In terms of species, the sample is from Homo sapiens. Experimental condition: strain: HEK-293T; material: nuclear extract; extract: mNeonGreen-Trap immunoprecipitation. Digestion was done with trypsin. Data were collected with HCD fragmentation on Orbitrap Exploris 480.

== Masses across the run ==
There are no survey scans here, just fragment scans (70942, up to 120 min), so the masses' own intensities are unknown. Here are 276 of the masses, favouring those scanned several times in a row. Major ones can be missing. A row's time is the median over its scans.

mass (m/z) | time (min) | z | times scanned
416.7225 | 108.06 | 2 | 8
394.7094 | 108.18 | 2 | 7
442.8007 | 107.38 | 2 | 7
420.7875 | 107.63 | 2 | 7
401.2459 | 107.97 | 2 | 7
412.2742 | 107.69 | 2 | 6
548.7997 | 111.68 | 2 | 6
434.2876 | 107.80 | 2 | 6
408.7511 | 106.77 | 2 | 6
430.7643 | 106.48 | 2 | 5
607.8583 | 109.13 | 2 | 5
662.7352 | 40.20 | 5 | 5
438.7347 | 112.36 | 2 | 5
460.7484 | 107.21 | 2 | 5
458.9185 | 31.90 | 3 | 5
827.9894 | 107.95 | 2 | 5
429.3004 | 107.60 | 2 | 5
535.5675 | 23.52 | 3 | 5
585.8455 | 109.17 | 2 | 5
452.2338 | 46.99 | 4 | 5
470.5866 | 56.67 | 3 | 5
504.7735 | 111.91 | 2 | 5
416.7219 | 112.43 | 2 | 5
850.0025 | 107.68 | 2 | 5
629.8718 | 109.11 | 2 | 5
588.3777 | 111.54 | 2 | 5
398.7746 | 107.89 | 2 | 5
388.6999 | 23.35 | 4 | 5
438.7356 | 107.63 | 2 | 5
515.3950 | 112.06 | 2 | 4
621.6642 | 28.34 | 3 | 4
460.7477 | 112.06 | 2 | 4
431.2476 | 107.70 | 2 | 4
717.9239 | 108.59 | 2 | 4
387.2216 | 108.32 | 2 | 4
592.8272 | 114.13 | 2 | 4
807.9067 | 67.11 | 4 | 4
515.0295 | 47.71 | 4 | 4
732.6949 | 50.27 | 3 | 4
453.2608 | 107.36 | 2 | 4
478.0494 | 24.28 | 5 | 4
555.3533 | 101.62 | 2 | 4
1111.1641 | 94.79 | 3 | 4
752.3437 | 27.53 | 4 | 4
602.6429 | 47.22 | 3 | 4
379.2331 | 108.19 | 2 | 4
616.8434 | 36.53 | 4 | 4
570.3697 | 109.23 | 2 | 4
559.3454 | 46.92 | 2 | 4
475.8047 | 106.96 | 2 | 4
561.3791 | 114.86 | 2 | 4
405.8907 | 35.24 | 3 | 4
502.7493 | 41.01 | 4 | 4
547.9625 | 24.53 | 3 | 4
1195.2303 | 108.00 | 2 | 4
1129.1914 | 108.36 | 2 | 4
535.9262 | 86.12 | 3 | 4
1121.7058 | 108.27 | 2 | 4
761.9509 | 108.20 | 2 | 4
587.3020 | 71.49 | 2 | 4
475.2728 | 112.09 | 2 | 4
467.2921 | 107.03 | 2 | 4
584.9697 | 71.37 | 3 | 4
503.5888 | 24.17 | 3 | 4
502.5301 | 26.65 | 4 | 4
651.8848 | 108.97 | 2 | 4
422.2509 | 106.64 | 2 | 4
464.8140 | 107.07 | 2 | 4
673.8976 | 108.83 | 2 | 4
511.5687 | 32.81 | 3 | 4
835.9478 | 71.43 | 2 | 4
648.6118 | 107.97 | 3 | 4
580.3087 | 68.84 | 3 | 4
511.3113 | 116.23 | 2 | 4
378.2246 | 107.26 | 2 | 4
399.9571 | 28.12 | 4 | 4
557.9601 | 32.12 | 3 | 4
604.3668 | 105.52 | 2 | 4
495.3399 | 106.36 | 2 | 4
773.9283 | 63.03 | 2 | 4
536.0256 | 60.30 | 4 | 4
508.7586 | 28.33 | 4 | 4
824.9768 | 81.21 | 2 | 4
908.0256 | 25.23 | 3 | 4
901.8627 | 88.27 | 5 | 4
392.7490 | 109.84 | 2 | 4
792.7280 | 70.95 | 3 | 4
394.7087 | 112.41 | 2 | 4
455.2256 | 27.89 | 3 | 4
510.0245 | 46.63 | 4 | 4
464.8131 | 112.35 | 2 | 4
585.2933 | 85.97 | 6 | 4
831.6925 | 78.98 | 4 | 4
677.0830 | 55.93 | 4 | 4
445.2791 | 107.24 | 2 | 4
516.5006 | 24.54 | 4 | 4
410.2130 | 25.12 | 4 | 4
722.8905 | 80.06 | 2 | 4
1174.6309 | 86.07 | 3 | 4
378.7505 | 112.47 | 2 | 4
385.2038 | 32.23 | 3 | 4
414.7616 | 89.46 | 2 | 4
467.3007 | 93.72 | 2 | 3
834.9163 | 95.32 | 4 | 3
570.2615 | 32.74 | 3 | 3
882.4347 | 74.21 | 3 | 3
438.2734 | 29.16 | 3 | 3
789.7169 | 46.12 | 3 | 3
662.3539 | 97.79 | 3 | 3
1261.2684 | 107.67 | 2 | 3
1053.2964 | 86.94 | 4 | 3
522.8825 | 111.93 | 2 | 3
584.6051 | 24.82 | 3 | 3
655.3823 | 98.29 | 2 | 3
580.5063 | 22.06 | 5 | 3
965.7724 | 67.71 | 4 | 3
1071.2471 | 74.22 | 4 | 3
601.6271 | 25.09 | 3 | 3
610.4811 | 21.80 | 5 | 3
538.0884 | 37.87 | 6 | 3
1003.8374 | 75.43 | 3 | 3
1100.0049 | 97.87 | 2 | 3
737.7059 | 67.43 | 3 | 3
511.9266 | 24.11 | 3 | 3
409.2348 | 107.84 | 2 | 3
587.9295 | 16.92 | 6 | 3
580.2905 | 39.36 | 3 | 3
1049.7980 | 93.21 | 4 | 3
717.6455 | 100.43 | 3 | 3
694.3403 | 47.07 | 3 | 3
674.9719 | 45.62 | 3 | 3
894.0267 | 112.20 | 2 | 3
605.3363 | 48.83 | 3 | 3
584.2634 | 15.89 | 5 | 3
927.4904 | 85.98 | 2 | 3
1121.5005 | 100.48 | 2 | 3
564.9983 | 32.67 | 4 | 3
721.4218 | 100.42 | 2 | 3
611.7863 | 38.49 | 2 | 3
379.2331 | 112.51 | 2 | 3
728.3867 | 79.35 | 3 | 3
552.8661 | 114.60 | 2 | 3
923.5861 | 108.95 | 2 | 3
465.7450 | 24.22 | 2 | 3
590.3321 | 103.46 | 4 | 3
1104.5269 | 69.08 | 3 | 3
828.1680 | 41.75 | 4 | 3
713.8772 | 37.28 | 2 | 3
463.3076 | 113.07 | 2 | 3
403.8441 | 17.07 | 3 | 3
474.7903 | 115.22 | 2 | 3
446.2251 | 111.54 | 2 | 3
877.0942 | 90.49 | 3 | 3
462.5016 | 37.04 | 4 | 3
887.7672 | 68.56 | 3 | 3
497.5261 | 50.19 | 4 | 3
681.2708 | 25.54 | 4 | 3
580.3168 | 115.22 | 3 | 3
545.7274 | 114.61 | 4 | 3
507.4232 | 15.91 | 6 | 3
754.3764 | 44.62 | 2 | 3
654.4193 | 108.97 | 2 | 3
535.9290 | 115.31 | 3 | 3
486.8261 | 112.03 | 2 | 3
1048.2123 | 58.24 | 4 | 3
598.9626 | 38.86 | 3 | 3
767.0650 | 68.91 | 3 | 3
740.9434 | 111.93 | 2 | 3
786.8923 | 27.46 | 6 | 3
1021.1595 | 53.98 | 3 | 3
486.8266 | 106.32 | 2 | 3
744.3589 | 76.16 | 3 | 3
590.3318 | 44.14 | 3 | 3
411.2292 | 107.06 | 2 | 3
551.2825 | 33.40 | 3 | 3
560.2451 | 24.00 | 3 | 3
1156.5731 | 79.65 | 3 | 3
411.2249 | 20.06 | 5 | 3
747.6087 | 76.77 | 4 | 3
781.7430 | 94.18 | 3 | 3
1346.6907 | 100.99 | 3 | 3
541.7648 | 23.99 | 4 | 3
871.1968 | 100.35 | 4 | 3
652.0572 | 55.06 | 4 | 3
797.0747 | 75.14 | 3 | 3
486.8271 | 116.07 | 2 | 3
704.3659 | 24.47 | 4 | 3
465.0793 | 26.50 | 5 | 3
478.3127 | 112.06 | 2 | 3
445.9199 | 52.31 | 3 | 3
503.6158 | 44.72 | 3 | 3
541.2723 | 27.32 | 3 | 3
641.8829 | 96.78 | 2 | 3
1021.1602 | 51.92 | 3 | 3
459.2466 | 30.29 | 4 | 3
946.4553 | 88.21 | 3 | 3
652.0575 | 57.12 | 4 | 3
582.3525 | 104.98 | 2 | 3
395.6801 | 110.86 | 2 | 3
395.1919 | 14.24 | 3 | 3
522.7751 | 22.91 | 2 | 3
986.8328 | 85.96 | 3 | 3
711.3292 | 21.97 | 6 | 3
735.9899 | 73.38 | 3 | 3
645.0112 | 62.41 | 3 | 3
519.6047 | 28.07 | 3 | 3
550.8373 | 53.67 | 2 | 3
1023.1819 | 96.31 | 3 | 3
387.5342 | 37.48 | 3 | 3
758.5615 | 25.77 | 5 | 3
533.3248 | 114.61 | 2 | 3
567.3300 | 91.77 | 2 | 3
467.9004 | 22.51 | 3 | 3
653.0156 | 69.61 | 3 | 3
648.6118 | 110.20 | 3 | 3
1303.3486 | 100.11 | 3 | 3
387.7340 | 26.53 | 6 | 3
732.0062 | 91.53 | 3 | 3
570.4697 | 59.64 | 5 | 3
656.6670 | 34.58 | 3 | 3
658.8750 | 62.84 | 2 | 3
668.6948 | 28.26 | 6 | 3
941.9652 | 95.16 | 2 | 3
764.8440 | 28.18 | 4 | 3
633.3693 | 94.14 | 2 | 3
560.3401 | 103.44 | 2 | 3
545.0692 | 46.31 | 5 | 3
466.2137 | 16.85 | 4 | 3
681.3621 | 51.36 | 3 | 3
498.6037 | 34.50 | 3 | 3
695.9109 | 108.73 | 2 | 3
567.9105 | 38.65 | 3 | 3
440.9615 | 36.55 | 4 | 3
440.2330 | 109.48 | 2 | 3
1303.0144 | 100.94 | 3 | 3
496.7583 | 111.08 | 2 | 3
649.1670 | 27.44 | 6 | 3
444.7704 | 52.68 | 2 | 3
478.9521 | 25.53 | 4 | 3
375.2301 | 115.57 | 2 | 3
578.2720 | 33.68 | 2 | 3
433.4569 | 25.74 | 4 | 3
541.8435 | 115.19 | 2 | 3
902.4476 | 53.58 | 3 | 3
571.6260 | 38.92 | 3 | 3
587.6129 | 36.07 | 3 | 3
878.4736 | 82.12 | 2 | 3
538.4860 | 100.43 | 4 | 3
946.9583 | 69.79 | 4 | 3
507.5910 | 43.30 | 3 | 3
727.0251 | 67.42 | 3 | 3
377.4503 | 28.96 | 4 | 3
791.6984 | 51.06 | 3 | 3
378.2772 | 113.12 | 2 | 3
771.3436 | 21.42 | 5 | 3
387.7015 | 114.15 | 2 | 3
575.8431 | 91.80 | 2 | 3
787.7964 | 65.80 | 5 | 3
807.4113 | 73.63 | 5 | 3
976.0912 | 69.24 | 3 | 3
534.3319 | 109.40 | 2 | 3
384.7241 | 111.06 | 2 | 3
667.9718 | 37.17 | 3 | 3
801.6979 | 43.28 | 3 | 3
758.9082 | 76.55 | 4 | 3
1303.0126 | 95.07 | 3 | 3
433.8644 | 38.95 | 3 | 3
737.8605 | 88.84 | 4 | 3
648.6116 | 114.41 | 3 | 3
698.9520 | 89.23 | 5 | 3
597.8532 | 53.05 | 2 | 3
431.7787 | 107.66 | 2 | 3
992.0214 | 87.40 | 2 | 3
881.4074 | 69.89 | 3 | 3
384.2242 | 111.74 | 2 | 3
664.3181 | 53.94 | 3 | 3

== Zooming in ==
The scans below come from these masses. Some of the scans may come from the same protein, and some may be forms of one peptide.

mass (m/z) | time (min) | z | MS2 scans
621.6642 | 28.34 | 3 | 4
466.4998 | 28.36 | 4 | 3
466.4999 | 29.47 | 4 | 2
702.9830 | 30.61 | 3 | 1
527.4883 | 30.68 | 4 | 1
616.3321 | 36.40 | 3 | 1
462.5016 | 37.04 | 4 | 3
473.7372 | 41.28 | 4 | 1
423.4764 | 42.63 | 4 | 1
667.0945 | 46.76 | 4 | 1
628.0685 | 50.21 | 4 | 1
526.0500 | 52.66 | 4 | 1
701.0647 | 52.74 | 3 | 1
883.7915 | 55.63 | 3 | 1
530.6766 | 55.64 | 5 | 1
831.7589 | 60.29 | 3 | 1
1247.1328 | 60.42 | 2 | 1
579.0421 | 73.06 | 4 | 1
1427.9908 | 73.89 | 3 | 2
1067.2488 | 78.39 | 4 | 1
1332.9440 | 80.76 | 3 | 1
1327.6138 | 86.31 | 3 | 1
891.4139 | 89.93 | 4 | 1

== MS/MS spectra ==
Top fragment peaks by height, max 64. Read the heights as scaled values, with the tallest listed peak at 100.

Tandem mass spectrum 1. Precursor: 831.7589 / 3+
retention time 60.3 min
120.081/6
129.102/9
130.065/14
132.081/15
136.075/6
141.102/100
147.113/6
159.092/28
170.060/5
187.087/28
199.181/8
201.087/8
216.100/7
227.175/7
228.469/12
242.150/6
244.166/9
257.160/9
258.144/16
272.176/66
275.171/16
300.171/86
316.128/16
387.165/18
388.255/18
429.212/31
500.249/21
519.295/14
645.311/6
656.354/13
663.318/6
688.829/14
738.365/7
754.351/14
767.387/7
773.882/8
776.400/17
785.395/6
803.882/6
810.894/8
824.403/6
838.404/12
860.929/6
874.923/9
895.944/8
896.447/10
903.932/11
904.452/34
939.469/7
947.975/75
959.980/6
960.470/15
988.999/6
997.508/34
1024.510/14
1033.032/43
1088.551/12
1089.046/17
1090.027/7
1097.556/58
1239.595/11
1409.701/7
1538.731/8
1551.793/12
Plausible peptides:
1) LWEAVSGAQPVGREEVEHMIQK, secure
Protein: Zinc finger protein 346 (ZNF346, Q9UL40)
Fragment assignments: 300.171 is b2+ | 947.975 is y17++ | 272.176 is a2+ | 1097.556 is y20++ | 1033.032 is y19++ | 997.508 is y18++ | 904.452 is y16++ | 429.212 is b3+ | 159.092 is imm W | 500.249 is b4+ | 387.165 is int WEA | 388.255 is y3+ | 1089.046 is y20-H2O++ isotope | 776.400 is y13++ | 275.171 is y2+ | 258.144 is y2-NH3+ | 316.128 is int WE | 1024.510 is y19-NH3++ | 519.295 is y4+ | 656.354 is y5+ | 1551.793 is y13+ | 1088.551 is y20-H2O++ | 896.447 is y16-NH3++ isotope | 257.160 is y2-H2O+ | 129.102 is y1-H2O+ | 895.944 is y16-NH3++ | 201.087 is int EA | 939.469 is y17-NH3++ | 767.387 is y6-H2O+ | 147.113 is y1+ | 785.395 is y6+ | 988.999 is y18-NH3++ | 242.150 is int IQ

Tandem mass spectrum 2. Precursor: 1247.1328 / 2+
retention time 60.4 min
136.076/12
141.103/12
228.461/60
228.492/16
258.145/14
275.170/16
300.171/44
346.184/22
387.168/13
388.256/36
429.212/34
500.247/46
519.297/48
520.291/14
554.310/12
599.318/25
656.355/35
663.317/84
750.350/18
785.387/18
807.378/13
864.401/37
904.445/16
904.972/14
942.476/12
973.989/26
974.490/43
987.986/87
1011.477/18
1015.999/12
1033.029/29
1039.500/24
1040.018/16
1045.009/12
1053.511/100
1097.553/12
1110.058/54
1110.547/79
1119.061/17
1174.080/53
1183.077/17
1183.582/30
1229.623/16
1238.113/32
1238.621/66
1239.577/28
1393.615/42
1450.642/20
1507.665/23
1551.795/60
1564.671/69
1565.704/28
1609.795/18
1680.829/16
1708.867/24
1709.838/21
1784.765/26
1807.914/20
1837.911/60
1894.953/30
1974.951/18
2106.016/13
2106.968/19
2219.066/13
Same neutral mass as scan 1, at another charge and at about the same time. The peaks in common include that scan's y2+, y3+, y4+, y5+, y6+, y13+, y19++ and y20++.
Plausible peptides:
1) LWEAVSGAQPVGREEVEHMIQK, secure
Protein: Zinc finger protein 346 (ZNF346, Q9UL40)
Fragment assignments: 1053.511 is b19++ | 987.986 is b18++ | 1238.621 is precursor-NH3++ | 1551.795 is y13+ | 1837.911 is b17+ | 1110.058 is b20++ | 1174.080 is b21++ | 519.297 is y4+ | 500.247 is b4+ | 300.171 is b2+ | 388.256 is y3+ | 656.355 is y5+ | 429.212 is b3+ | 1238.113 is precursor-H2O++ | 1894.953 is y17+ | 1033.029 is y19++ | 599.318 is b5+ | 1708.867 is b16+ | 1807.914 is y16+ | 785.387 is y6+ | 1974.951 is b18+ | 1609.795 is b15+ | 275.170 is y2+ | 258.145 is y2-NH3+ | 387.168 is int WEA | 2106.016 is b19+ | 2219.066 is b20+ | 1045.009 is b19-NH3++ | 1097.553 is y20++ | 942.476 is b9+

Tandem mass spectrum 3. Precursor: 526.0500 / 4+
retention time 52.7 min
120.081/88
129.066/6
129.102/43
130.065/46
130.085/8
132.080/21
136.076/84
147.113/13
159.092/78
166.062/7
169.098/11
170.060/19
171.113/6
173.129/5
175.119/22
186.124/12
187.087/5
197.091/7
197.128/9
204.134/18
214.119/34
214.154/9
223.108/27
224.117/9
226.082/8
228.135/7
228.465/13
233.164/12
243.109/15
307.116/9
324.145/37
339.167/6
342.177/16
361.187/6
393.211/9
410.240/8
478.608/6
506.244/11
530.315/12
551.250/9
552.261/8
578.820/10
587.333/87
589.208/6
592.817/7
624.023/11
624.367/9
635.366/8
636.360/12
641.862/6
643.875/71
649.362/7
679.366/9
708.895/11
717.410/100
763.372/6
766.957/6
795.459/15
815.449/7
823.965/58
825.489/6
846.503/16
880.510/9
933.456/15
Plausible peptides:
1) VNQLGGVFINGRPLPNHIR, secure
Protein: Paired box protein Pax-3 (PAX3, P23760) (or a close relative)
Fragment assignments: 717.410 is y12++ | 120.081 is imm F | 587.333 is y10++ | 643.875 is y11++ | 823.965 is y15++ | 214.119 is b2+ | 175.119 is y1+ | 342.177 is b3+ | 846.503 is y7+ | 795.459 is y14++ | 243.109 is int NQ | 186.124 is a2+ | 636.360 is y5+ | 530.315 is y9++ | 708.895 is y12-NH3++ | 578.820 is y10-NH3++ | 880.510 is y16++ | 635.366 is y11-NH3++ | 228.135 is int IN | 197.091 is b2-NH3+ | 815.449 is b8+ | 361.187 is int GGVF | 171.113 is int LG | 766.957 is y13++ | 478.608 is y12+++

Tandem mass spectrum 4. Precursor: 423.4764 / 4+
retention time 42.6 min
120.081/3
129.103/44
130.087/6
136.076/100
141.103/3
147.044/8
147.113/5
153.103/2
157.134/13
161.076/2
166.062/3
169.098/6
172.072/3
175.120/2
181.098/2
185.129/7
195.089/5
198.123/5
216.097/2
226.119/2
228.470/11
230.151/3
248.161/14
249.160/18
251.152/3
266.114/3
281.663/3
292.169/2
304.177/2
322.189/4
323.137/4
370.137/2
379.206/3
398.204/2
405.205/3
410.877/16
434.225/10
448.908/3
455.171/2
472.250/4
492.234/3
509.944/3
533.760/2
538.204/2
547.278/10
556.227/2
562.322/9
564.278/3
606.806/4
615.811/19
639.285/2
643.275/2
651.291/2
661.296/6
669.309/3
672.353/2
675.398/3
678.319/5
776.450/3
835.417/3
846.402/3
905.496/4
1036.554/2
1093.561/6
Plausible peptides:
1) YLAIHGMETLKGETK, secure
Protein: Zinc finger protein 346 (ZNF346, Q9UL40)
Fragment assignments: 136.076 is imm Y | 129.103 is y1-H2O+ | 615.811 is y11++ | 249.160 is a2+ | 410.877 is y11+++ | 248.161 is y2+ | 157.134 is int LA-CO | 434.225 is y4+ | 547.278 is y10++ | 562.322 is y5+ | 185.129 is int LA | 1093.561 is y10+ | 130.087 is y1-NH3+ | 147.113 is y1+ | 195.089 is int HG | 322.189 is int AIH | 905.496 is y8+ | 606.806 is y11-H2O++ | 472.250 is y13+++ | 776.450 is y7+ | 251.152 is int IH | 675.398 is y6+ | 509.944 is y14+++ | 281.663 is y5++ | 230.151 is y2-H2O+ | 455.171 is int HGME | 672.353 is y12++

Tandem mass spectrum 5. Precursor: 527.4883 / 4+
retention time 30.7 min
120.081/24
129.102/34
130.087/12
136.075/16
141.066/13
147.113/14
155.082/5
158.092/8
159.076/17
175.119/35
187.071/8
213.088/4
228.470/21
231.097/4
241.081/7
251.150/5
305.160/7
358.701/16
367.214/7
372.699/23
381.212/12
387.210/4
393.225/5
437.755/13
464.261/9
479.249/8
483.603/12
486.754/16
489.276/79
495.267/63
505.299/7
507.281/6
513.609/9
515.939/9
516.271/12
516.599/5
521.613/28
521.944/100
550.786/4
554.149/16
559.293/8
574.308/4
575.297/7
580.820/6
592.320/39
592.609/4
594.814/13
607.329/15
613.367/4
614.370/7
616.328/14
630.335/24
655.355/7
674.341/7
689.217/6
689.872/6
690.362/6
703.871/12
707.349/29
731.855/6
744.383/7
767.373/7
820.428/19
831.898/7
Plausible peptides:
1) GEEEEADLERKEAEESEK, probable
Protein: Paired box protein Pax-3 (PAX3, P23760)
Fragment assignments: 129.102 is y1-H2O+ | 159.076 is a2+ | 147.113 is y1+ | 130.087 is y1-NH3+ | 187.071 is b2+ | 767.373 is y13++ | 831.898 is y14++ | 674.341 is y11++ | 731.855 is y12++
Apparently also in the isolation window: DRRPVHLDQAAFR, charge 3, m/z 527.62; its peaks: 175.119 is y1+ | 393.225 is y3+ | 464.261 is y4+ | 592.320 is y5+ | 707.349 is y6+ | 820.428 is y7+

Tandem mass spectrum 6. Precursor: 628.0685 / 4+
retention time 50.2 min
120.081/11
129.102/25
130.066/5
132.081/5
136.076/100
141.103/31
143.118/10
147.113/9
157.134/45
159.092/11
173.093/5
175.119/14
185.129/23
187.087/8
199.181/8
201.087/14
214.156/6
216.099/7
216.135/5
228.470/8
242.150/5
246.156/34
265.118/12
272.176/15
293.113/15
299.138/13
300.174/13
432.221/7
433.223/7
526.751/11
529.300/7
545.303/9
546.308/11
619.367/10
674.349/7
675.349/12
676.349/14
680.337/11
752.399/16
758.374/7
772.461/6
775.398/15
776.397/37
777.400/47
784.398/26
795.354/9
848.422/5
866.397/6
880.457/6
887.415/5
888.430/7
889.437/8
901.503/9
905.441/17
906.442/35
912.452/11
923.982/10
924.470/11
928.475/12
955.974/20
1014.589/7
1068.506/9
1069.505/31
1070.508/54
Against scan 1, the neutral mass is about 15.99 Da heavier. Recurring here: that scan's b2+ and y1+. Shifted by that mass, divided by the ion's charge: that scan's y13++ to 784.398, y16++ to 912.452, y17++ to 955.974.
Plausible peptides:
1) LWEAVSGAQPVGREEVEHM(+15.99)IQK, probable
Protein: Zinc finger protein 346 (ZNF346, Q9UL40)
Fragment assignments: 784.398 is y13++ | 129.102 is y1-H2O+ | 955.974 is y17++ | 752.399 is y13-CH4SO++ | 775.398 is y13-H2O++ | 272.176 is a2+ | 676.349 is b13++ | 300.174 is b2+ | 924.470 is b9-H2O+ | 912.452 is y16++ | 159.092 is imm W | 147.113 is y1+ | 880.457 is y16-CH4SO++ | 848.422 is y14++

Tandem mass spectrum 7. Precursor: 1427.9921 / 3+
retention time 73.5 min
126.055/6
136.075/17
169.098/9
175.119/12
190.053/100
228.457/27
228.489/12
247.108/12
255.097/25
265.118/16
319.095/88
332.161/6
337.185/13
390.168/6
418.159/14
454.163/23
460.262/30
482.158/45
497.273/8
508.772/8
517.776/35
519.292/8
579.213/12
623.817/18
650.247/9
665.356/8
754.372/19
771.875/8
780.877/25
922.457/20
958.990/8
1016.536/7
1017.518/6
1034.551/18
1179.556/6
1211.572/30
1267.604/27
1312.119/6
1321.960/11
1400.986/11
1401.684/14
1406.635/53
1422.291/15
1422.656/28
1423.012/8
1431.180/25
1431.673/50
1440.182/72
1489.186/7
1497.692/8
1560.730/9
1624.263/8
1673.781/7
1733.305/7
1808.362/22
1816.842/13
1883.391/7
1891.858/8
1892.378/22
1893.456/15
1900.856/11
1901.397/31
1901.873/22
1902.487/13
Plausible peptides:
1) (+42.01)-M(+15.99)EYPAPATVQAADGGAAGPYSSSELLEGQEPDGVRFDRER, probable
Protein: Zinc finger protein 346 (ZNF346, Q9UL40)
Fragment assignments: 190.053 is b1+ | 319.095 is b2+ | 1440.182 is y27++ | 1431.673 is y27-NH3++ | 482.158 is b3+ | 517.776 is y8++ | 460.262 is y3+ | 1267.604 is y37+++ | 255.097 is b2-CH4SO+ | 780.877 is y13++ | 1431.180 is y27-H2O++ | 454.163 is a3+ | 1892.378 is y37-NH3++ | 1808.362 is y35-NH3++ | 1034.551 is y8+ | 623.817 is y10++ | 136.075 is imm Y | 418.159 is b3-CH4SO+ | 337.185 is int PAPA | 579.213 is b4+ | 175.119 is y1+ | 1321.960 is y38+++ | 169.098 is int PA | 650.247 is b5+ | 497.273 is int PATVQ | 508.772 is y8-H2O++ | 771.875 is y13-H2O++ | 1497.692 is y28++ | 1489.186 is y28-NH3++ | 1016.536 is y8-H2O+ | 1673.781 is y32-NH3++ | 332.161 is int YPA | 1017.518 is y8-NH3+ | 390.168 is int EYP | 1312.119 is y23++

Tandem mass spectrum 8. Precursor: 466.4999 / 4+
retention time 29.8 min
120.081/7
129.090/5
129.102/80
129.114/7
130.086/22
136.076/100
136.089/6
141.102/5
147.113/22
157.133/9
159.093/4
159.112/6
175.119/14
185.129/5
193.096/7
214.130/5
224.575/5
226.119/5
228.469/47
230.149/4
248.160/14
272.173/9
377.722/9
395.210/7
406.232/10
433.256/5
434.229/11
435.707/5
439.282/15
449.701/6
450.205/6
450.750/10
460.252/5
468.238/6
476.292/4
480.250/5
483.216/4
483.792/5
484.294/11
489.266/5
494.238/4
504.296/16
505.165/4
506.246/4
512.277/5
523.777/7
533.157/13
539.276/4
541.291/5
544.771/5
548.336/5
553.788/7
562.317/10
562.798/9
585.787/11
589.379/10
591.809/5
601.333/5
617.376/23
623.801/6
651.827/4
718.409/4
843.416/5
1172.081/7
Compared with scan 4, this peptide measures about 172.09 Da heavier. Shared peaks include that scan's y1+, y2+, y4+ and y5+.
Plausible peptides:
1) RYLAIHGM(+15.99)ETLKGETK, secure
Protein: Zinc finger protein 346 (ZNF346, Q9UL40)
Fragment assignments: 136.076 is imm Y | 129.102 is y1-H2O+ | 617.376 is b5+ | 147.113 is y1+ | 130.086 is y1-NH3+ | 504.296 is b4+ | 248.160 is y2+ | 434.229 is y4+ | 585.787 is b10-H2O++ | 562.317 is y5+ | 589.379 is a5+ | 406.232 is b7++ | 377.722 is b6++ | 129.114 is a1+ | 433.256 is b3+ | 230.149 is y2-H2O+ | 539.276 is b14+++

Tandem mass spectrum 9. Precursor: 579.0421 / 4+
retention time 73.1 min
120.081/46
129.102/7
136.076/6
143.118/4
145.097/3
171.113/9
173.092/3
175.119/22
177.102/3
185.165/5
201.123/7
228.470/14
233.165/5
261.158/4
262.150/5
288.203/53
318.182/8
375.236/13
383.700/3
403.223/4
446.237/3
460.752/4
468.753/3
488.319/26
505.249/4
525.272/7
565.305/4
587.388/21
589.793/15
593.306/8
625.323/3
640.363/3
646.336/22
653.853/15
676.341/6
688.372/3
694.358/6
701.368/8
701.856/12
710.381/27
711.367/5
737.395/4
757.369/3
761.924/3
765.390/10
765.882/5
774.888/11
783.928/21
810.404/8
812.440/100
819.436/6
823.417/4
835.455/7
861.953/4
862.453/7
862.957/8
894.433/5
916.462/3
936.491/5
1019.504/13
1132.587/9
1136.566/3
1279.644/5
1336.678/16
Plausible peptides:
1) SRTTFTAEQLEELERAFER, secure
Protein: Paired box protein Pax-3 (PAX3, P23760)
Fragment assignments: 120.081 is imm F | 175.119 is y1+ | 646.336 is y10++ | 589.793 is y9++ | 701.856 is y11-NH3++ | 774.888 is y12++ | 765.390 is b7+ | 593.306 is b5+ | 810.404 is y13++ | 525.272 is y8++ | 676.341 is b6-H2O+ | 694.358 is b6+ | 765.882 is y12-H2O++ | 894.433 is b8+ | 460.752 is y7++ | 737.395 is a7+ | 446.237 is b4+

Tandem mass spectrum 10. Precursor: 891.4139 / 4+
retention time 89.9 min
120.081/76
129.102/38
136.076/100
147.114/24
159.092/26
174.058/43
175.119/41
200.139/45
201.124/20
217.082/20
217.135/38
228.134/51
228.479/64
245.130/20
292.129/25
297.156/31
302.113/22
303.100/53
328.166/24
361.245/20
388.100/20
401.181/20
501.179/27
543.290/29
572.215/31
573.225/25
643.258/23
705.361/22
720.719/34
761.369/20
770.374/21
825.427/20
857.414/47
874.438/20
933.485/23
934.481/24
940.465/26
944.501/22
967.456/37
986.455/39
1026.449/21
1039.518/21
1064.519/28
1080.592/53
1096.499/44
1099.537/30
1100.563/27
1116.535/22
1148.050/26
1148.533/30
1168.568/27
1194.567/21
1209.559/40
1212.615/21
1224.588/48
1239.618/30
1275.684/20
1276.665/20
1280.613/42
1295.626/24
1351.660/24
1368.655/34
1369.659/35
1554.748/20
Plausible peptides:
1) (+42.01)-MEYPAPATVQAADGGAAGPYSSSELLEGQEPDGVR, uncertain
Protein: Zinc finger protein 346 (ZNF346, Q9UL40), if the peptide is right
Fragment assignments: 136.076 is imm Y | 303.100 is b2+ | 857.414 is y8+ | 174.058 is b1+ | 175.119 is y1+ | 986.455 is y9+ | 1099.537 is y10+ | 543.290 is y5+ | 1212.615 is y11+

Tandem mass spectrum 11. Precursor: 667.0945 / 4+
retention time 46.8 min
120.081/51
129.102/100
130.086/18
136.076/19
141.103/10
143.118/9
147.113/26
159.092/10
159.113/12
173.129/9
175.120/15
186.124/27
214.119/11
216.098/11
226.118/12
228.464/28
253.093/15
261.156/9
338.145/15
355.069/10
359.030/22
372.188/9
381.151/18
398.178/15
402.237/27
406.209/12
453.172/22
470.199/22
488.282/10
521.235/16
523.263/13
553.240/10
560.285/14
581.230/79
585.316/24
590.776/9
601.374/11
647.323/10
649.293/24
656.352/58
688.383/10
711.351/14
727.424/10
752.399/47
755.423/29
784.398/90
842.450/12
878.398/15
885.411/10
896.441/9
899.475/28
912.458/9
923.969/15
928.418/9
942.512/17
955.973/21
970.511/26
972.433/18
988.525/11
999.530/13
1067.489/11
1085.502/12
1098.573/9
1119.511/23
Compared with scan 6, the neutral mass is about 156.10 Da heavier. The peaks in common include that scan's y1+, y13++, y16++ and y17++.
Plausible peptides:
1) RLWEAVSGAQPVGREEVEHM(+15.99)IQK, probable
Protein: Zinc finger protein 346 (ZNF346, Q9UL40)
Fragment assignments: 129.102 is y1-H2O+ | 784.398 is y13++ | 656.352 is b5+ | 752.399 is y13-CH4SO++ | 755.423 is b6+ | 899.475 is b8+ | 147.113 is y1+ | 970.511 is b9+ | 585.316 is b4+ | 955.973 is y17++ | 130.086 is y1-NH3+ | 942.512 is a9+ | 923.969 is y17-CH4SO++ | 523.263 is y13+++ | 842.450 is b7+ | 216.098 is int SGA | 159.092 is imm W | 727.424 is a6+ | 1098.573 is b10+ | 912.458 is y16++

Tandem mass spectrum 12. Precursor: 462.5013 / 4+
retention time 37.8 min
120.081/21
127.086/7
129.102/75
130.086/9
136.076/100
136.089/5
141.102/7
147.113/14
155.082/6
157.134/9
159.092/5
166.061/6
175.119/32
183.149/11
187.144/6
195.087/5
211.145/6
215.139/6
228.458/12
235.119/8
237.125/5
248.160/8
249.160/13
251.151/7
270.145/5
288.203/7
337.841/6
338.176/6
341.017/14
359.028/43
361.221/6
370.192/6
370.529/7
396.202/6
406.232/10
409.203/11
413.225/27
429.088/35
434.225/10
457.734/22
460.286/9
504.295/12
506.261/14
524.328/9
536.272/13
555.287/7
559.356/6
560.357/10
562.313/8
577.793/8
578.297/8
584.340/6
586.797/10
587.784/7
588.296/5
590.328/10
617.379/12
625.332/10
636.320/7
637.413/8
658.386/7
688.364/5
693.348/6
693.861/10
Against scan 8, the neutral mass is about 15.99 Da lighter. The peaks in common include scan 8's b4+, b5+, b7++, y1+, y2+, y4+ and y5+.
Plausible peptides:
1) RYLAIHGMETLKGETK, secure
Protein: Zinc finger protein 346 (ZNF346, Q9UL40)
Fragment assignments: 136.076 is imm Y | 129.102 is y1-H2O+ | 147.113 is y1+ | 536.272 is b9++ | 504.295 is b4+ | 617.379 is b5+ | 406.232 is b7++ | 586.797 is b10++ | 434.225 is y4+ | 130.086 is y1-NH3+ | 578.297 is b10-H2O++ isotope | 577.793 is b10-H2O++ | 248.160 is y2+ | 562.313 is y5+ | 658.386 is y6-NH3+

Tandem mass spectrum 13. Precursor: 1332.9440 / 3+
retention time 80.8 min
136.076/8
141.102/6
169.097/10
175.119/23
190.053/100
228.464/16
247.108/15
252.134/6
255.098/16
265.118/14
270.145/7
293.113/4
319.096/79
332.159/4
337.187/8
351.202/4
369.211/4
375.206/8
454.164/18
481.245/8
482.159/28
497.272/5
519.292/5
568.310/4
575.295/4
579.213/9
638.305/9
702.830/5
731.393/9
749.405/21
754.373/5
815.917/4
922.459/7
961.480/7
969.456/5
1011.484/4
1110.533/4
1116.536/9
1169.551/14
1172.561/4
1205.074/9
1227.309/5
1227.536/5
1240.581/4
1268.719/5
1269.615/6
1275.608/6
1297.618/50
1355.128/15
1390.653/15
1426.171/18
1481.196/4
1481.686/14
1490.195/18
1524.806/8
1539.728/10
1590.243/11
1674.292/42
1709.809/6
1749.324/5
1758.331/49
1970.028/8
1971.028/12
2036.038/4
Against scan 7, the neutral mass is about 285.14 Da lighter. The peaks in common include that scan's b1+, b2+, b3+, b4+ and y1+. Shifted by that mass, divided by the ion's charge: that scan's y8+ to 749.405 (y6+ here), y8++ to 375.206 (y6++ here), y10++ to 481.245 (y8++ here), y13++ to 638.305 (y11++ here), y23++ to 1169.551 (y21++ here).
Plausible peptides:
1) (+42.01)-M(+15.99)EYPAPATVQAADGGAAGPYSSSELLEGQEPDGVRFDR, secure
Protein: Zinc finger protein 346 (ZNF346, Q9UL40)
Fragment assignments: 190.053 is b1+ | 319.096 is b2+ | 1297.618 is y25++ | 1758.331 is y35++ | 1674.292 is y33++ | 482.159 is b3+ | 175.119 is y1+ | 749.405 is y6+ | 1490.195 is y29++ | 454.164 is a3+ | 1426.171 is y28++ | 255.098 is b2-CH4SO+ | 1390.653 is y27++ | 1355.128 is y26++ | 1481.686 is y29-NH3++ | 1169.551 is y21++ | 265.118 is int EY-CO | 1590.243 is y31++ | 1539.728 is y30++ | 169.097 is int PA | 579.213 is b4+ | 638.305 is y11++ | 731.393 is y6-H2O+ | 1205.074 is y22++ | 136.076 is imm Y | 481.245 is y8++ | 375.206 is y6++ | 337.187 is int PAPA | 961.480 is y8+ | 270.145 is int PAT | 252.134 is int PAT-H2O | 1709.809 is y34++ | 141.102 is int PA-CO | 1275.608 is y11+ | 702.830 is y12++ | 497.272 is int PATVQ | 1749.324 is y35-H2O++ | 1240.581 is y23++ | 575.295 is y4-H2O+ | 1481.196 is y29-H2O++ | 293.113 is int EY | 369.211 is int PATV | 568.310 is int PATVQA | 815.917 is y14++ | 332.159 is int YPA | 1172.561 is y35+++

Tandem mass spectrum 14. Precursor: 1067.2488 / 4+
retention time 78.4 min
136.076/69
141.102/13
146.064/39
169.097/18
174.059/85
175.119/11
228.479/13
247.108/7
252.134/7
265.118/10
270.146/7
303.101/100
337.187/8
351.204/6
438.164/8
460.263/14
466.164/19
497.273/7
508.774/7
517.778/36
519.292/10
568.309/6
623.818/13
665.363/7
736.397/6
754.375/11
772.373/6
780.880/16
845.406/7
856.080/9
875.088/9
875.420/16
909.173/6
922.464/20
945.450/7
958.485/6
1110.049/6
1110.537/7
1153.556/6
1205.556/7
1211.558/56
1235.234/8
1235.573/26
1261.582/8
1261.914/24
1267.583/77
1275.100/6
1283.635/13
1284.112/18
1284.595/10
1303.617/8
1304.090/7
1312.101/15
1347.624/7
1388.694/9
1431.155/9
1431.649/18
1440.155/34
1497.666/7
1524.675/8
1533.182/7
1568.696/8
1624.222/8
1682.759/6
Compared with scan 7, the neutral mass is about 15.99 Da lighter. Shared peaks include scan 7's y1+, y3+, y8++, y10++, y13++, y23++, y27++ and y28++. Moved by the same mass: that scan's b1+ to 174.059, b2+ to 303.101, b3+ to 466.164.
Plausible peptides:
1) (+42.01)-MEYPAPATVQAADGGAAGPYSSSELLEGQEPDGVRFDRER, probable
Protein: Zinc finger protein 346 (ZNF346, Q9UL40)
Fragment assignments: 303.101 is b2+ | 174.059 is b1+ | 136.076 is imm Y | 1211.558 is y35+++ | 146.064 is a1+ | 517.778 is y8++ | 1440.155 is y27++ | 1235.573 is y36+++ isotope | 466.164 is b3+ | 1431.649 is y27-NH3++ | 169.097 is int PA | 875.420 is y23+++ isotope | 780.880 is y13++ | 1312.101 is y23++ | 460.263 is y3+ | 141.102 is int PA-CO | 623.818 is y10++ | 1283.635 is y22++ | 175.119 is y1+ | 856.080 is y22+++ | 875.088 is y23+++ | 1431.155 is y27-H2O++ | 1624.222 is y31-NH3++ | 1235.234 is y36+++ | 337.187 is int PAPA | 438.164 is a3+ | 1524.675 is y29-NH3++ | 1303.617 is y23-NH3++ | 270.146 is int PAT | 1347.624 is y24++ | 1497.666 is y28++ | 845.406 is y14++ | 252.134 is int PAT-H2O | 497.273 is int PATVQ | 508.774 is y8-H2O++ | 1153.556 is y20++ | 1682.759 is b18-H2O+ | 568.309 is int PATVQA | 958.485 is y16++ | 1275.100 is y22-NH3++ | 772.373 is y13-NH3++ | 1110.049 is y19++

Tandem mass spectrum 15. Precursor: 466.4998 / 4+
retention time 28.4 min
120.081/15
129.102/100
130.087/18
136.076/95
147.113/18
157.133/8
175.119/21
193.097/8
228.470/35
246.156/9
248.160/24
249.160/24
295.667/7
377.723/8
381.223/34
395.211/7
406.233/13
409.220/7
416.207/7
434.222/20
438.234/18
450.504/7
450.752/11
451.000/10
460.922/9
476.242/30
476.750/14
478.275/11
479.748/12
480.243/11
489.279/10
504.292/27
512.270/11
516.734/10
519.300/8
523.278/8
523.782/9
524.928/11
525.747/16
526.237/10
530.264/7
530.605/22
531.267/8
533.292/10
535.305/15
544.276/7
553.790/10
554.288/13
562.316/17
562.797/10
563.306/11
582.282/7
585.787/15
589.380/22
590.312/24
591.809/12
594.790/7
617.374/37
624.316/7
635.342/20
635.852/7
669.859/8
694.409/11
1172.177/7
Same precursor as scan 8. The peaks in common include that scan's b4+, b5+, b6++, b7++, y1+, y2+, y4+ and y5+.
Plausible peptides:
1) RYLAIHGM(+15.99)ETLKGETK, secure
Protein: Zinc finger protein 346 (ZNF346, Q9UL40)
Fragment assignments: 129.102 is y1-H2O+ | 136.076 is imm Y | 617.374 is b5+ | 504.292 is b4+ | 248.160 is y2+ | 589.380 is a5+ | 434.222 is y4+ | 147.113 is y1+ | 130.087 is y1-NH3+ | 562.316 is y5+ | 585.787 is b10-H2O++ | 406.233 is b7++ | 479.748 is b8++ | 377.723 is b6++ | 594.790 is b10++ | 416.207 is y11+++ | 544.276 is b9++

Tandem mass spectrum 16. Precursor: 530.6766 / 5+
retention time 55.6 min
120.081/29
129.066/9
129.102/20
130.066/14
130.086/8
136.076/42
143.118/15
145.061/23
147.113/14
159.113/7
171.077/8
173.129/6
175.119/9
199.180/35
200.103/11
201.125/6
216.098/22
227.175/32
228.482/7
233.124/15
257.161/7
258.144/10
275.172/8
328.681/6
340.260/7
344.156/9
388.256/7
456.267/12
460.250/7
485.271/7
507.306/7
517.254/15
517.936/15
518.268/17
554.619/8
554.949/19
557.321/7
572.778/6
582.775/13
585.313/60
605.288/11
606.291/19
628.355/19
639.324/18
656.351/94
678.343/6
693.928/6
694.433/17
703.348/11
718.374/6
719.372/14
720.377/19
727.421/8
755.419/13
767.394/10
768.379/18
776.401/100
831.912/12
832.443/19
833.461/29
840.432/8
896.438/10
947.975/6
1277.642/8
Against scan 11, this peptide measures about 16.00 Da lighter. The peaks in common include that scan's b4+, b5+, b6+ and y1+. Shifted by that mass, divided by the ion's charge: scan 11's y13++ to 776.401, y13+++ to 517.936, y17++ to 947.975.
Plausible peptides:
1) RLWEAVSGAQPVGREEVEHMIQK, probable
Protein: Zinc finger protein 346 (ZNF346, Q9UL40)
Fragment assignments: 776.401 is y13++ | 656.351 is b5+ | 585.313 is b4+ | 145.061 is int SG | 216.098 is int SGA | 129.102 is y1-H2O+ | 628.355 is a5+ | 639.324 is b5-NH3+ | 518.268 is y13+++ isotope | 517.936 is y13+++ | 147.113 is y1+ | 755.419 is b6+ | 831.912 is y14-NH3++ | 456.267 is b3+ | 200.103 is int AQ | 767.394 is y6-H2O+ | 258.144 is y2-NH3+ | 129.066 is int GA | 344.156 is int SGAQ | 727.421 is a6+ | 275.172 is y2+ | 840.432 is y14++ | 130.086 is y1-NH3+ | 557.321 is a4+ | 257.161 is y2-H2O+ | 388.256 is y3+ | 328.681 is b5++ | 947.975 is y17++ | 678.343 is y11++

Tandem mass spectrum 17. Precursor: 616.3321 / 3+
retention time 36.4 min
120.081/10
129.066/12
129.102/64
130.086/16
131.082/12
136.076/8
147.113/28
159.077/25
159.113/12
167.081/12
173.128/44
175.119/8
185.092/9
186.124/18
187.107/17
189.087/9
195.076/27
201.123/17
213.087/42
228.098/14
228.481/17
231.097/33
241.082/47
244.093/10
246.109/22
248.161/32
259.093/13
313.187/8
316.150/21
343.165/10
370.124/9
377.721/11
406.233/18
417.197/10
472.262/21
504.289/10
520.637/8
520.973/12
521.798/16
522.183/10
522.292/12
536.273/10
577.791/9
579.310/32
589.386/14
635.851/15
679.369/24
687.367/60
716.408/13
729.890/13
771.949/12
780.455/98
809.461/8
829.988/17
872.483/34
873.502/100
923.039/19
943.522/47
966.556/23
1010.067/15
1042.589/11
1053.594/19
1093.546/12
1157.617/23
Same neutral mass as scan 12, at another charge. The peaks in common include that scan's b4+, b7++, b9++, y1+ and y2+.
Plausible peptides:
1) RYLAIHGMETLKGETK, probable
Protein: Zinc finger protein 346 (ZNF346, Q9UL40)
Fragment assignments: 129.102 is y1-H2O+ | 248.161 is y2+ | 147.113 is y1+ | 406.233 is b7++ | 130.086 is y1-NH3+ | 1093.546 is y10+ | 377.721 is b6++ | 504.289 is b4+ | 536.273 is b9++ | 417.197 is y4-NH3+ | 577.791 is b10-H2O++ | 136.076 is imm Y
Apparently also in the isolation window: EEETSIDVAGKPNEVTK, charge 3, m/z 615.97; its peaks: 259.093 is b2+ | 687.367 is y6+ | 872.483 is y8+ | 943.522 is y9+ | 1042.589 is y10+ | 1157.617 is y11+

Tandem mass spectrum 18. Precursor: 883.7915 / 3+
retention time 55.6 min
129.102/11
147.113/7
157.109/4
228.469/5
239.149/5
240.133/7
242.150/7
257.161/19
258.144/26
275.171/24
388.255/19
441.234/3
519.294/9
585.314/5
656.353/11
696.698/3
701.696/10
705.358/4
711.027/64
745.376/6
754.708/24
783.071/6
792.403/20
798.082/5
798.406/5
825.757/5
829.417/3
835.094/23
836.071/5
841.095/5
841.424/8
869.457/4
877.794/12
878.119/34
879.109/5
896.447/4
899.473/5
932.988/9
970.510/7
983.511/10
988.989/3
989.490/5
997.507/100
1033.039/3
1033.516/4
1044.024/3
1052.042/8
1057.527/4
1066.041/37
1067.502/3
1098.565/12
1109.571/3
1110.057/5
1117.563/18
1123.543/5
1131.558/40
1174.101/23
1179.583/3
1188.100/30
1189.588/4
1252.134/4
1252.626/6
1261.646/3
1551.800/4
The same neutral mass as scan 16, in a different charge state and at about the same time. Shared peaks include scan 16's b4+, b5+, y1+, y2+ and y3+.
Plausible peptides:
1) RLWEAVSGAQPVGREEVEHMIQK, secure
Protein: Zinc finger protein 346 (ZNF346, Q9UL40)
Fragment assignments: 997.507 is b18++ | 1131.558 is b20++ | 1066.041 is b19++ | 878.119 is precursor-NH3+++ | 1188.100 is b21++ | 258.144 is y2-NH3+ | 275.171 is y2+ | 257.161 is y2-H2O+ | 388.255 is y3+ | 877.794 is precursor-H2O+++ | 1098.565 is b10+ | 656.353 is b5+ | 129.102 is y1-H2O+ | 932.988 is b17++ | 519.294 is y4+ | 970.510 is b9+ | 147.113 is y1+ | 242.150 is int IQ | 1252.626 is b22++ isotope | 899.473 is b8+ | 585.314 is b4+ | 989.490 is b18-NH3++ isotope | 1057.527 is b19-NH3++ | 1551.800 is y13+ | 1252.134 is b22++ | 988.989 is b18-NH3++ | 441.234 is b8-H2O++ | 1179.583 is b21-NH3++

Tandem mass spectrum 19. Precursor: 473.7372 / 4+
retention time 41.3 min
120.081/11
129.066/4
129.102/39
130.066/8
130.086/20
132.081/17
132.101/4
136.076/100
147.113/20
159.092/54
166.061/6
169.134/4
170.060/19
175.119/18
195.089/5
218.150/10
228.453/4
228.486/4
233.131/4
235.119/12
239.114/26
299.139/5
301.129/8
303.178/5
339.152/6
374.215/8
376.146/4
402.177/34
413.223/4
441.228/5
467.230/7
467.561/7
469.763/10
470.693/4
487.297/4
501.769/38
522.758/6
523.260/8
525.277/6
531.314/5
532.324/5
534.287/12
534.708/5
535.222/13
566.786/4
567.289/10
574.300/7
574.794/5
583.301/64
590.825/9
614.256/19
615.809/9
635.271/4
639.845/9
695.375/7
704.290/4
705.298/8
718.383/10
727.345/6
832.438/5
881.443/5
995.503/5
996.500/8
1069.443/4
Plausible peptides:
1) THYPDIYTREELAQR, secure
Protein: Paired box protein Pax-3 (PAX3, P23760) (or a close relative)
Fragment assignments: 136.076 is imm Y | 583.301 is y9++ | 501.769 is y8++ | 402.177 is b3+ | 239.114 is b2+ | 614.256 is b5+ | 175.119 is y1+ | 639.845 is y10++ | 301.129 is int HY | 374.215 is y3+ | 574.300 is y9-H2O++ | 727.345 is b6+ | 574.794 is y9-NH3++ | 303.178 is y2+ | 487.297 is y4+

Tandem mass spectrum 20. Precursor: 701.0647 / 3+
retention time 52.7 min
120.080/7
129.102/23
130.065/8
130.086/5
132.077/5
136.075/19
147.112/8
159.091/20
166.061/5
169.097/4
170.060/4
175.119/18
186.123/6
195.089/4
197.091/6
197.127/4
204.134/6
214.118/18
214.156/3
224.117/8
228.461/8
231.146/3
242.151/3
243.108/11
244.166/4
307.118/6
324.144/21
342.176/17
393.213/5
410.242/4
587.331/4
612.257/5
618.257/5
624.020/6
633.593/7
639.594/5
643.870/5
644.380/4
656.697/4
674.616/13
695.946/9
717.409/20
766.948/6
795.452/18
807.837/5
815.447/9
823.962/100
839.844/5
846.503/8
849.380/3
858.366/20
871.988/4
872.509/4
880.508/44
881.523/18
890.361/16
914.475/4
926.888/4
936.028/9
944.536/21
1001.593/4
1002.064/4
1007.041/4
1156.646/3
Same neutral mass as scan 3, in a different charge state and at about the same time. The peaks in common include that scan's y7+, y10++, y11++, y12++, y13++, y14++, y15++ and y16++.
Plausible peptides:
1) VNQLGGVFINGRPLPNHIR, secure
Protein: Paired box protein Pax-3 (PAX3, P23760) (or a close relative)
Fragment assignments: 823.962 is y15++ | 880.508 is y16++ | 944.536 is y17++ | 717.409 is y12++ | 214.118 is b2+ | 795.452 is y14++ | 175.119 is y1+ | 342.176 is b3+ | 243.108 is int NQ | 936.028 is y17-NH3++ | 815.447 is b8+ | 846.503 is y7+ | 120.080 is imm F | 186.123 is a2+ | 197.091 is b2-NH3+ | 766.948 is y13++ | 643.870 is y11++ | 871.988 is y16-NH3++ | 587.331 is y10++ | 1156.646 is y10-NH3+ | 242.151 is int QL | 214.156 is int QL-CO

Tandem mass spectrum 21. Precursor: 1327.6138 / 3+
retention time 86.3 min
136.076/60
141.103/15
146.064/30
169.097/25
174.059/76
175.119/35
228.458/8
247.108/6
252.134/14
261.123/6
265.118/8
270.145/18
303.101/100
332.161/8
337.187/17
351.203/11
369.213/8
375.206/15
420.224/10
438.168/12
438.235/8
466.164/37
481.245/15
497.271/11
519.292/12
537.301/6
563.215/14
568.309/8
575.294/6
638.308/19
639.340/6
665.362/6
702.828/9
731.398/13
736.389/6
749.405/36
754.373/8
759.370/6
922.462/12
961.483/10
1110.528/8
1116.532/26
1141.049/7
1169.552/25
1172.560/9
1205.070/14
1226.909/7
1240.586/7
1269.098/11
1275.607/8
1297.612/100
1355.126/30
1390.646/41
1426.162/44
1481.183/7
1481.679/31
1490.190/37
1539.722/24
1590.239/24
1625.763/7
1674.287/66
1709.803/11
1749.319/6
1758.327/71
Relative to scan 13, the neutral mass is about 15.99 Da lighter. Recurring here: scan 13's y28++, y29++, y30++, y31++, y33++, y34++, y35++ and y35+++. Shifted by that mass: scan 13's b1+ to 174.059, b2+ to 303.101, b3+ to 466.164, b4+ to 563.215.
Plausible peptides:
1) (+42.01)-MEYPAPATVQAADGGAAGPYSSSELLEGQEPDGVRFDR, secure
Protein: Zinc finger protein 346 (ZNF346, Q9UL40)
Fragment assignments: 303.101 is b2+ | 1297.612 is y25++ | 174.059 is b1+ | 1758.327 is y35++ | 1674.287 is y33++ | 136.076 is imm Y | 1426.162 is y28++ | 1390.646 is y27++ | 466.164 is b3+ | 1490.190 is y29++ | 749.405 is y6+ | 175.119 is y1+ | 1481.679 is y29-NH3++ | 1355.126 is y26++ | 146.064 is a1+ | 1169.552 is y21++ | 169.097 is int PA | 1590.239 is y31++ | 1539.722 is y30++ | 638.308 is y11++ | 270.145 is int PAT | 337.187 is int PAPA | 481.245 is y8++ | 375.206 is y6++ | 141.103 is int PA-CO | 1205.070 is y22++ | 252.134 is int PAT-H2O | 563.215 is b4+ | 731.398 is y6-H2O+ | 438.168 is a3+ | 1269.098 is y24++ | 497.271 is int PATVQ | 1709.803 is y34++ | 961.483 is y8+ | 702.828 is y12++ | 1172.560 is y35+++ | 568.309 is int PATVQA | 1275.607 is y11+ | 332.161 is int YPA | 369.213 is int PATV | 438.235 is int PAPAT | 1240.586 is y23++ | 1141.049 is y20++ | 1226.909 is y36+++ | 1625.763 is y32++ | 1481.183 is y29-H2O++ | 261.123 is int YP | 1749.319 is y35-H2O++ | 537.301 is int PAPATV | 759.370 is y13++

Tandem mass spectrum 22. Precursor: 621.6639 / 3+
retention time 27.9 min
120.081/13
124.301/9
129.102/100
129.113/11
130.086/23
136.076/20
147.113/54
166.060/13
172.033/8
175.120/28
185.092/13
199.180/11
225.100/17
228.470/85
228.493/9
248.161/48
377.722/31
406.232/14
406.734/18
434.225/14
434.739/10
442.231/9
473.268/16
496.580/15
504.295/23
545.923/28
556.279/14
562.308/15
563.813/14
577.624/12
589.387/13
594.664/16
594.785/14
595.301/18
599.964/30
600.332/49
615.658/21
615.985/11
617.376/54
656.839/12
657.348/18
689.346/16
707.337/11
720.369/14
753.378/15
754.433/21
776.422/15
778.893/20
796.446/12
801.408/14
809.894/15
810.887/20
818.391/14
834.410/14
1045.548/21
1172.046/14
Same neutral mass as scan 15, in a different charge state and at about the same time. Recurring here: scan 15's b4+, b5+, b6++, b7++, b10++, y1+, y2+ and y4+.
Plausible peptides:
1) RYLAIHGM(+15.99)ETLKGETK, secure
Protein: Zinc finger protein 346 (ZNF346, Q9UL40)
Fragment assignments: 129.102 is y1-H2O+ | 617.376 is b5+ | 147.113 is y1+ | 600.332 is precursor-CH4SO+++ | 248.161 is y2+ | 377.722 is b6++ | 130.086 is y1-NH3+ | 504.295 is b4+ | 1045.548 is y10-CH4SO+ | 754.433 is b6+ | 615.658 is precursor-H2O+++ | 136.076 is imm Y | 406.232 is b7++ | 434.225 is y4+ | 594.785 is b10++ | 129.113 is a1+ | 615.985 is precursor-NH3+++

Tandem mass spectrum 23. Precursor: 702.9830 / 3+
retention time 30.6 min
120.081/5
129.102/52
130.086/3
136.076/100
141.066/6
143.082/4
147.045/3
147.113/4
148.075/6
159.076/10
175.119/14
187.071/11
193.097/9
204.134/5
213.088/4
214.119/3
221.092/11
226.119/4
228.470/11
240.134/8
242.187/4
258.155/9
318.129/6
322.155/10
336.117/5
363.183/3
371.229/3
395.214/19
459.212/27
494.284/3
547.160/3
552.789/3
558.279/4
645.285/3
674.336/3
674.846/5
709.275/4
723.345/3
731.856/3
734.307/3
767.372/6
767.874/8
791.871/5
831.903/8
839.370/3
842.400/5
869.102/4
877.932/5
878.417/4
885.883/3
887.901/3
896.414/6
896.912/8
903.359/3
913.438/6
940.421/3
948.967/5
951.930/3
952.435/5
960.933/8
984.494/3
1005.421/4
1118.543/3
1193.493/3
Same neutral mass as scan 5, at another charge and at about the same time. The peaks in common include that scan's b2+, y1+, y11++, y12++, y13++ and y14++.
Plausible peptides:
1) GEEEEADLERKEAEESEK, probable
Protein: Paired box protein Pax-3 (PAX3, P23760)
Fragment assignments: 129.102 is y1-H2O+ | 187.071 is b2+ | 159.076 is a2+ | 831.903 is y14++ | 896.912 is y15++ isotope | 960.933 is y16++ | 767.874 is y13++ isotope | 896.414 is y15++ | 767.372 is y13++ | 952.435 is y16-NH3++ | 147.113 is y1+ | 951.930 is y16-H2O++ | 723.345 is y12-NH3++ | 731.856 is y12++ | 674.336 is y11++ | 130.086 is y1-NH3+ | 363.183 is y3+ | 887.901 is y15-NH3++

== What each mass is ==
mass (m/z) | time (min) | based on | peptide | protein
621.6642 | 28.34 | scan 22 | RYLAIHGM(+15.99)ETLKGETK | ZNF346
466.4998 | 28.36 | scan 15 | RYLAIHGM(+15.99)ETLKGETK | ZNF346
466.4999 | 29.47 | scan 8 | RYLAIHGM(+15.99)ETLKGETK | ZNF346
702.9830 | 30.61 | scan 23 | GEEEEADLERKEAEESEK | PAX3
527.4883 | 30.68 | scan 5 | GEEEEADLERKEAEESEK | PAX3
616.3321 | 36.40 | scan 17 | RYLAIHGMETLKGETK | ZNF346
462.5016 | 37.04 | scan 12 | RYLAIHGMETLKGETK | ZNF346
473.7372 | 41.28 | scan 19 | THYPDIYTREELAQR | PAX3 (or a close relative)
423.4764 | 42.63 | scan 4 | YLAIHGMETLKGETK | ZNF346
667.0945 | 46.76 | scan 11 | RLWEAVSGAQPVGREEVEHM(+15.99)IQK | ZNF346
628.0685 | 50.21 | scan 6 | LWEAVSGAQPVGREEVEHM(+15.99)IQK | ZNF346
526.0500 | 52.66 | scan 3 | VNQLGGVFINGRPLPNHIR | PAX3 (or a close relative)
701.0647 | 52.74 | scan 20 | VNQLGGVFINGRPLPNHIR | PAX3 (or a close relative)
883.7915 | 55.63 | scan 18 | RLWEAVSGAQPVGREEVEHMIQK | ZNF346
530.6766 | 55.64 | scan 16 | RLWEAVSGAQPVGREEVEHMIQK | ZNF346
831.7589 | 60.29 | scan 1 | LWEAVSGAQPVGREEVEHMIQK | ZNF346
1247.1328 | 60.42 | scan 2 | LWEAVSGAQPVGREEVEHMIQK | ZNF346
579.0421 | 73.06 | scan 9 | SRTTFTAEQLEELERAFER | PAX3
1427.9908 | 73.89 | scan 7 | (+42.01)-M(+15.99)EYPAPATVQAADGGAAGPYSSSELLEGQEPDGVRFDRER | ZNF346
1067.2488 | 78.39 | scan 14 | (+42.01)-MEYPAPATVQAADGGAAGPYSSSELLEGQEPDGVRFDRER | ZNF346
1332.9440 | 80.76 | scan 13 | (+42.01)-M(+15.99)EYPAPATVQAADGGAAGPYSSSELLEGQEPDGVRFDR | ZNF346
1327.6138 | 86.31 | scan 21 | (+42.01)-MEYPAPATVQAADGGAAGPYSSSELLEGQEPDGVRFDR | ZNF346
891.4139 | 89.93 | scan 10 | (+42.01)-MEYPAPATVQAADGGAAGPYSSSELLEGQEPDGVR (uncertain) | ZNF346, if the peptide is right

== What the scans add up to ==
- Scans 1, 2, 4, 6, 7, 8, 11, 12, 13, 14, 15, 16, 17, 18, 21 and 22: 6 peptides of Zinc finger protein 346 (ZNF346, Q9UL40). These scans cover residues 1-40, 43-65 and 103-118 of its 294 residues. Scan 10 may belong here too.
- Scans 3, 5, 9, 19, 20 and 23: 4 peptides of Paired box protein Pax-3 (PAX3, P23760). These scans cover residues 38-56, 165-182 and 222-255 of its 479 residues. 2 of the peptides could also come from a close relative.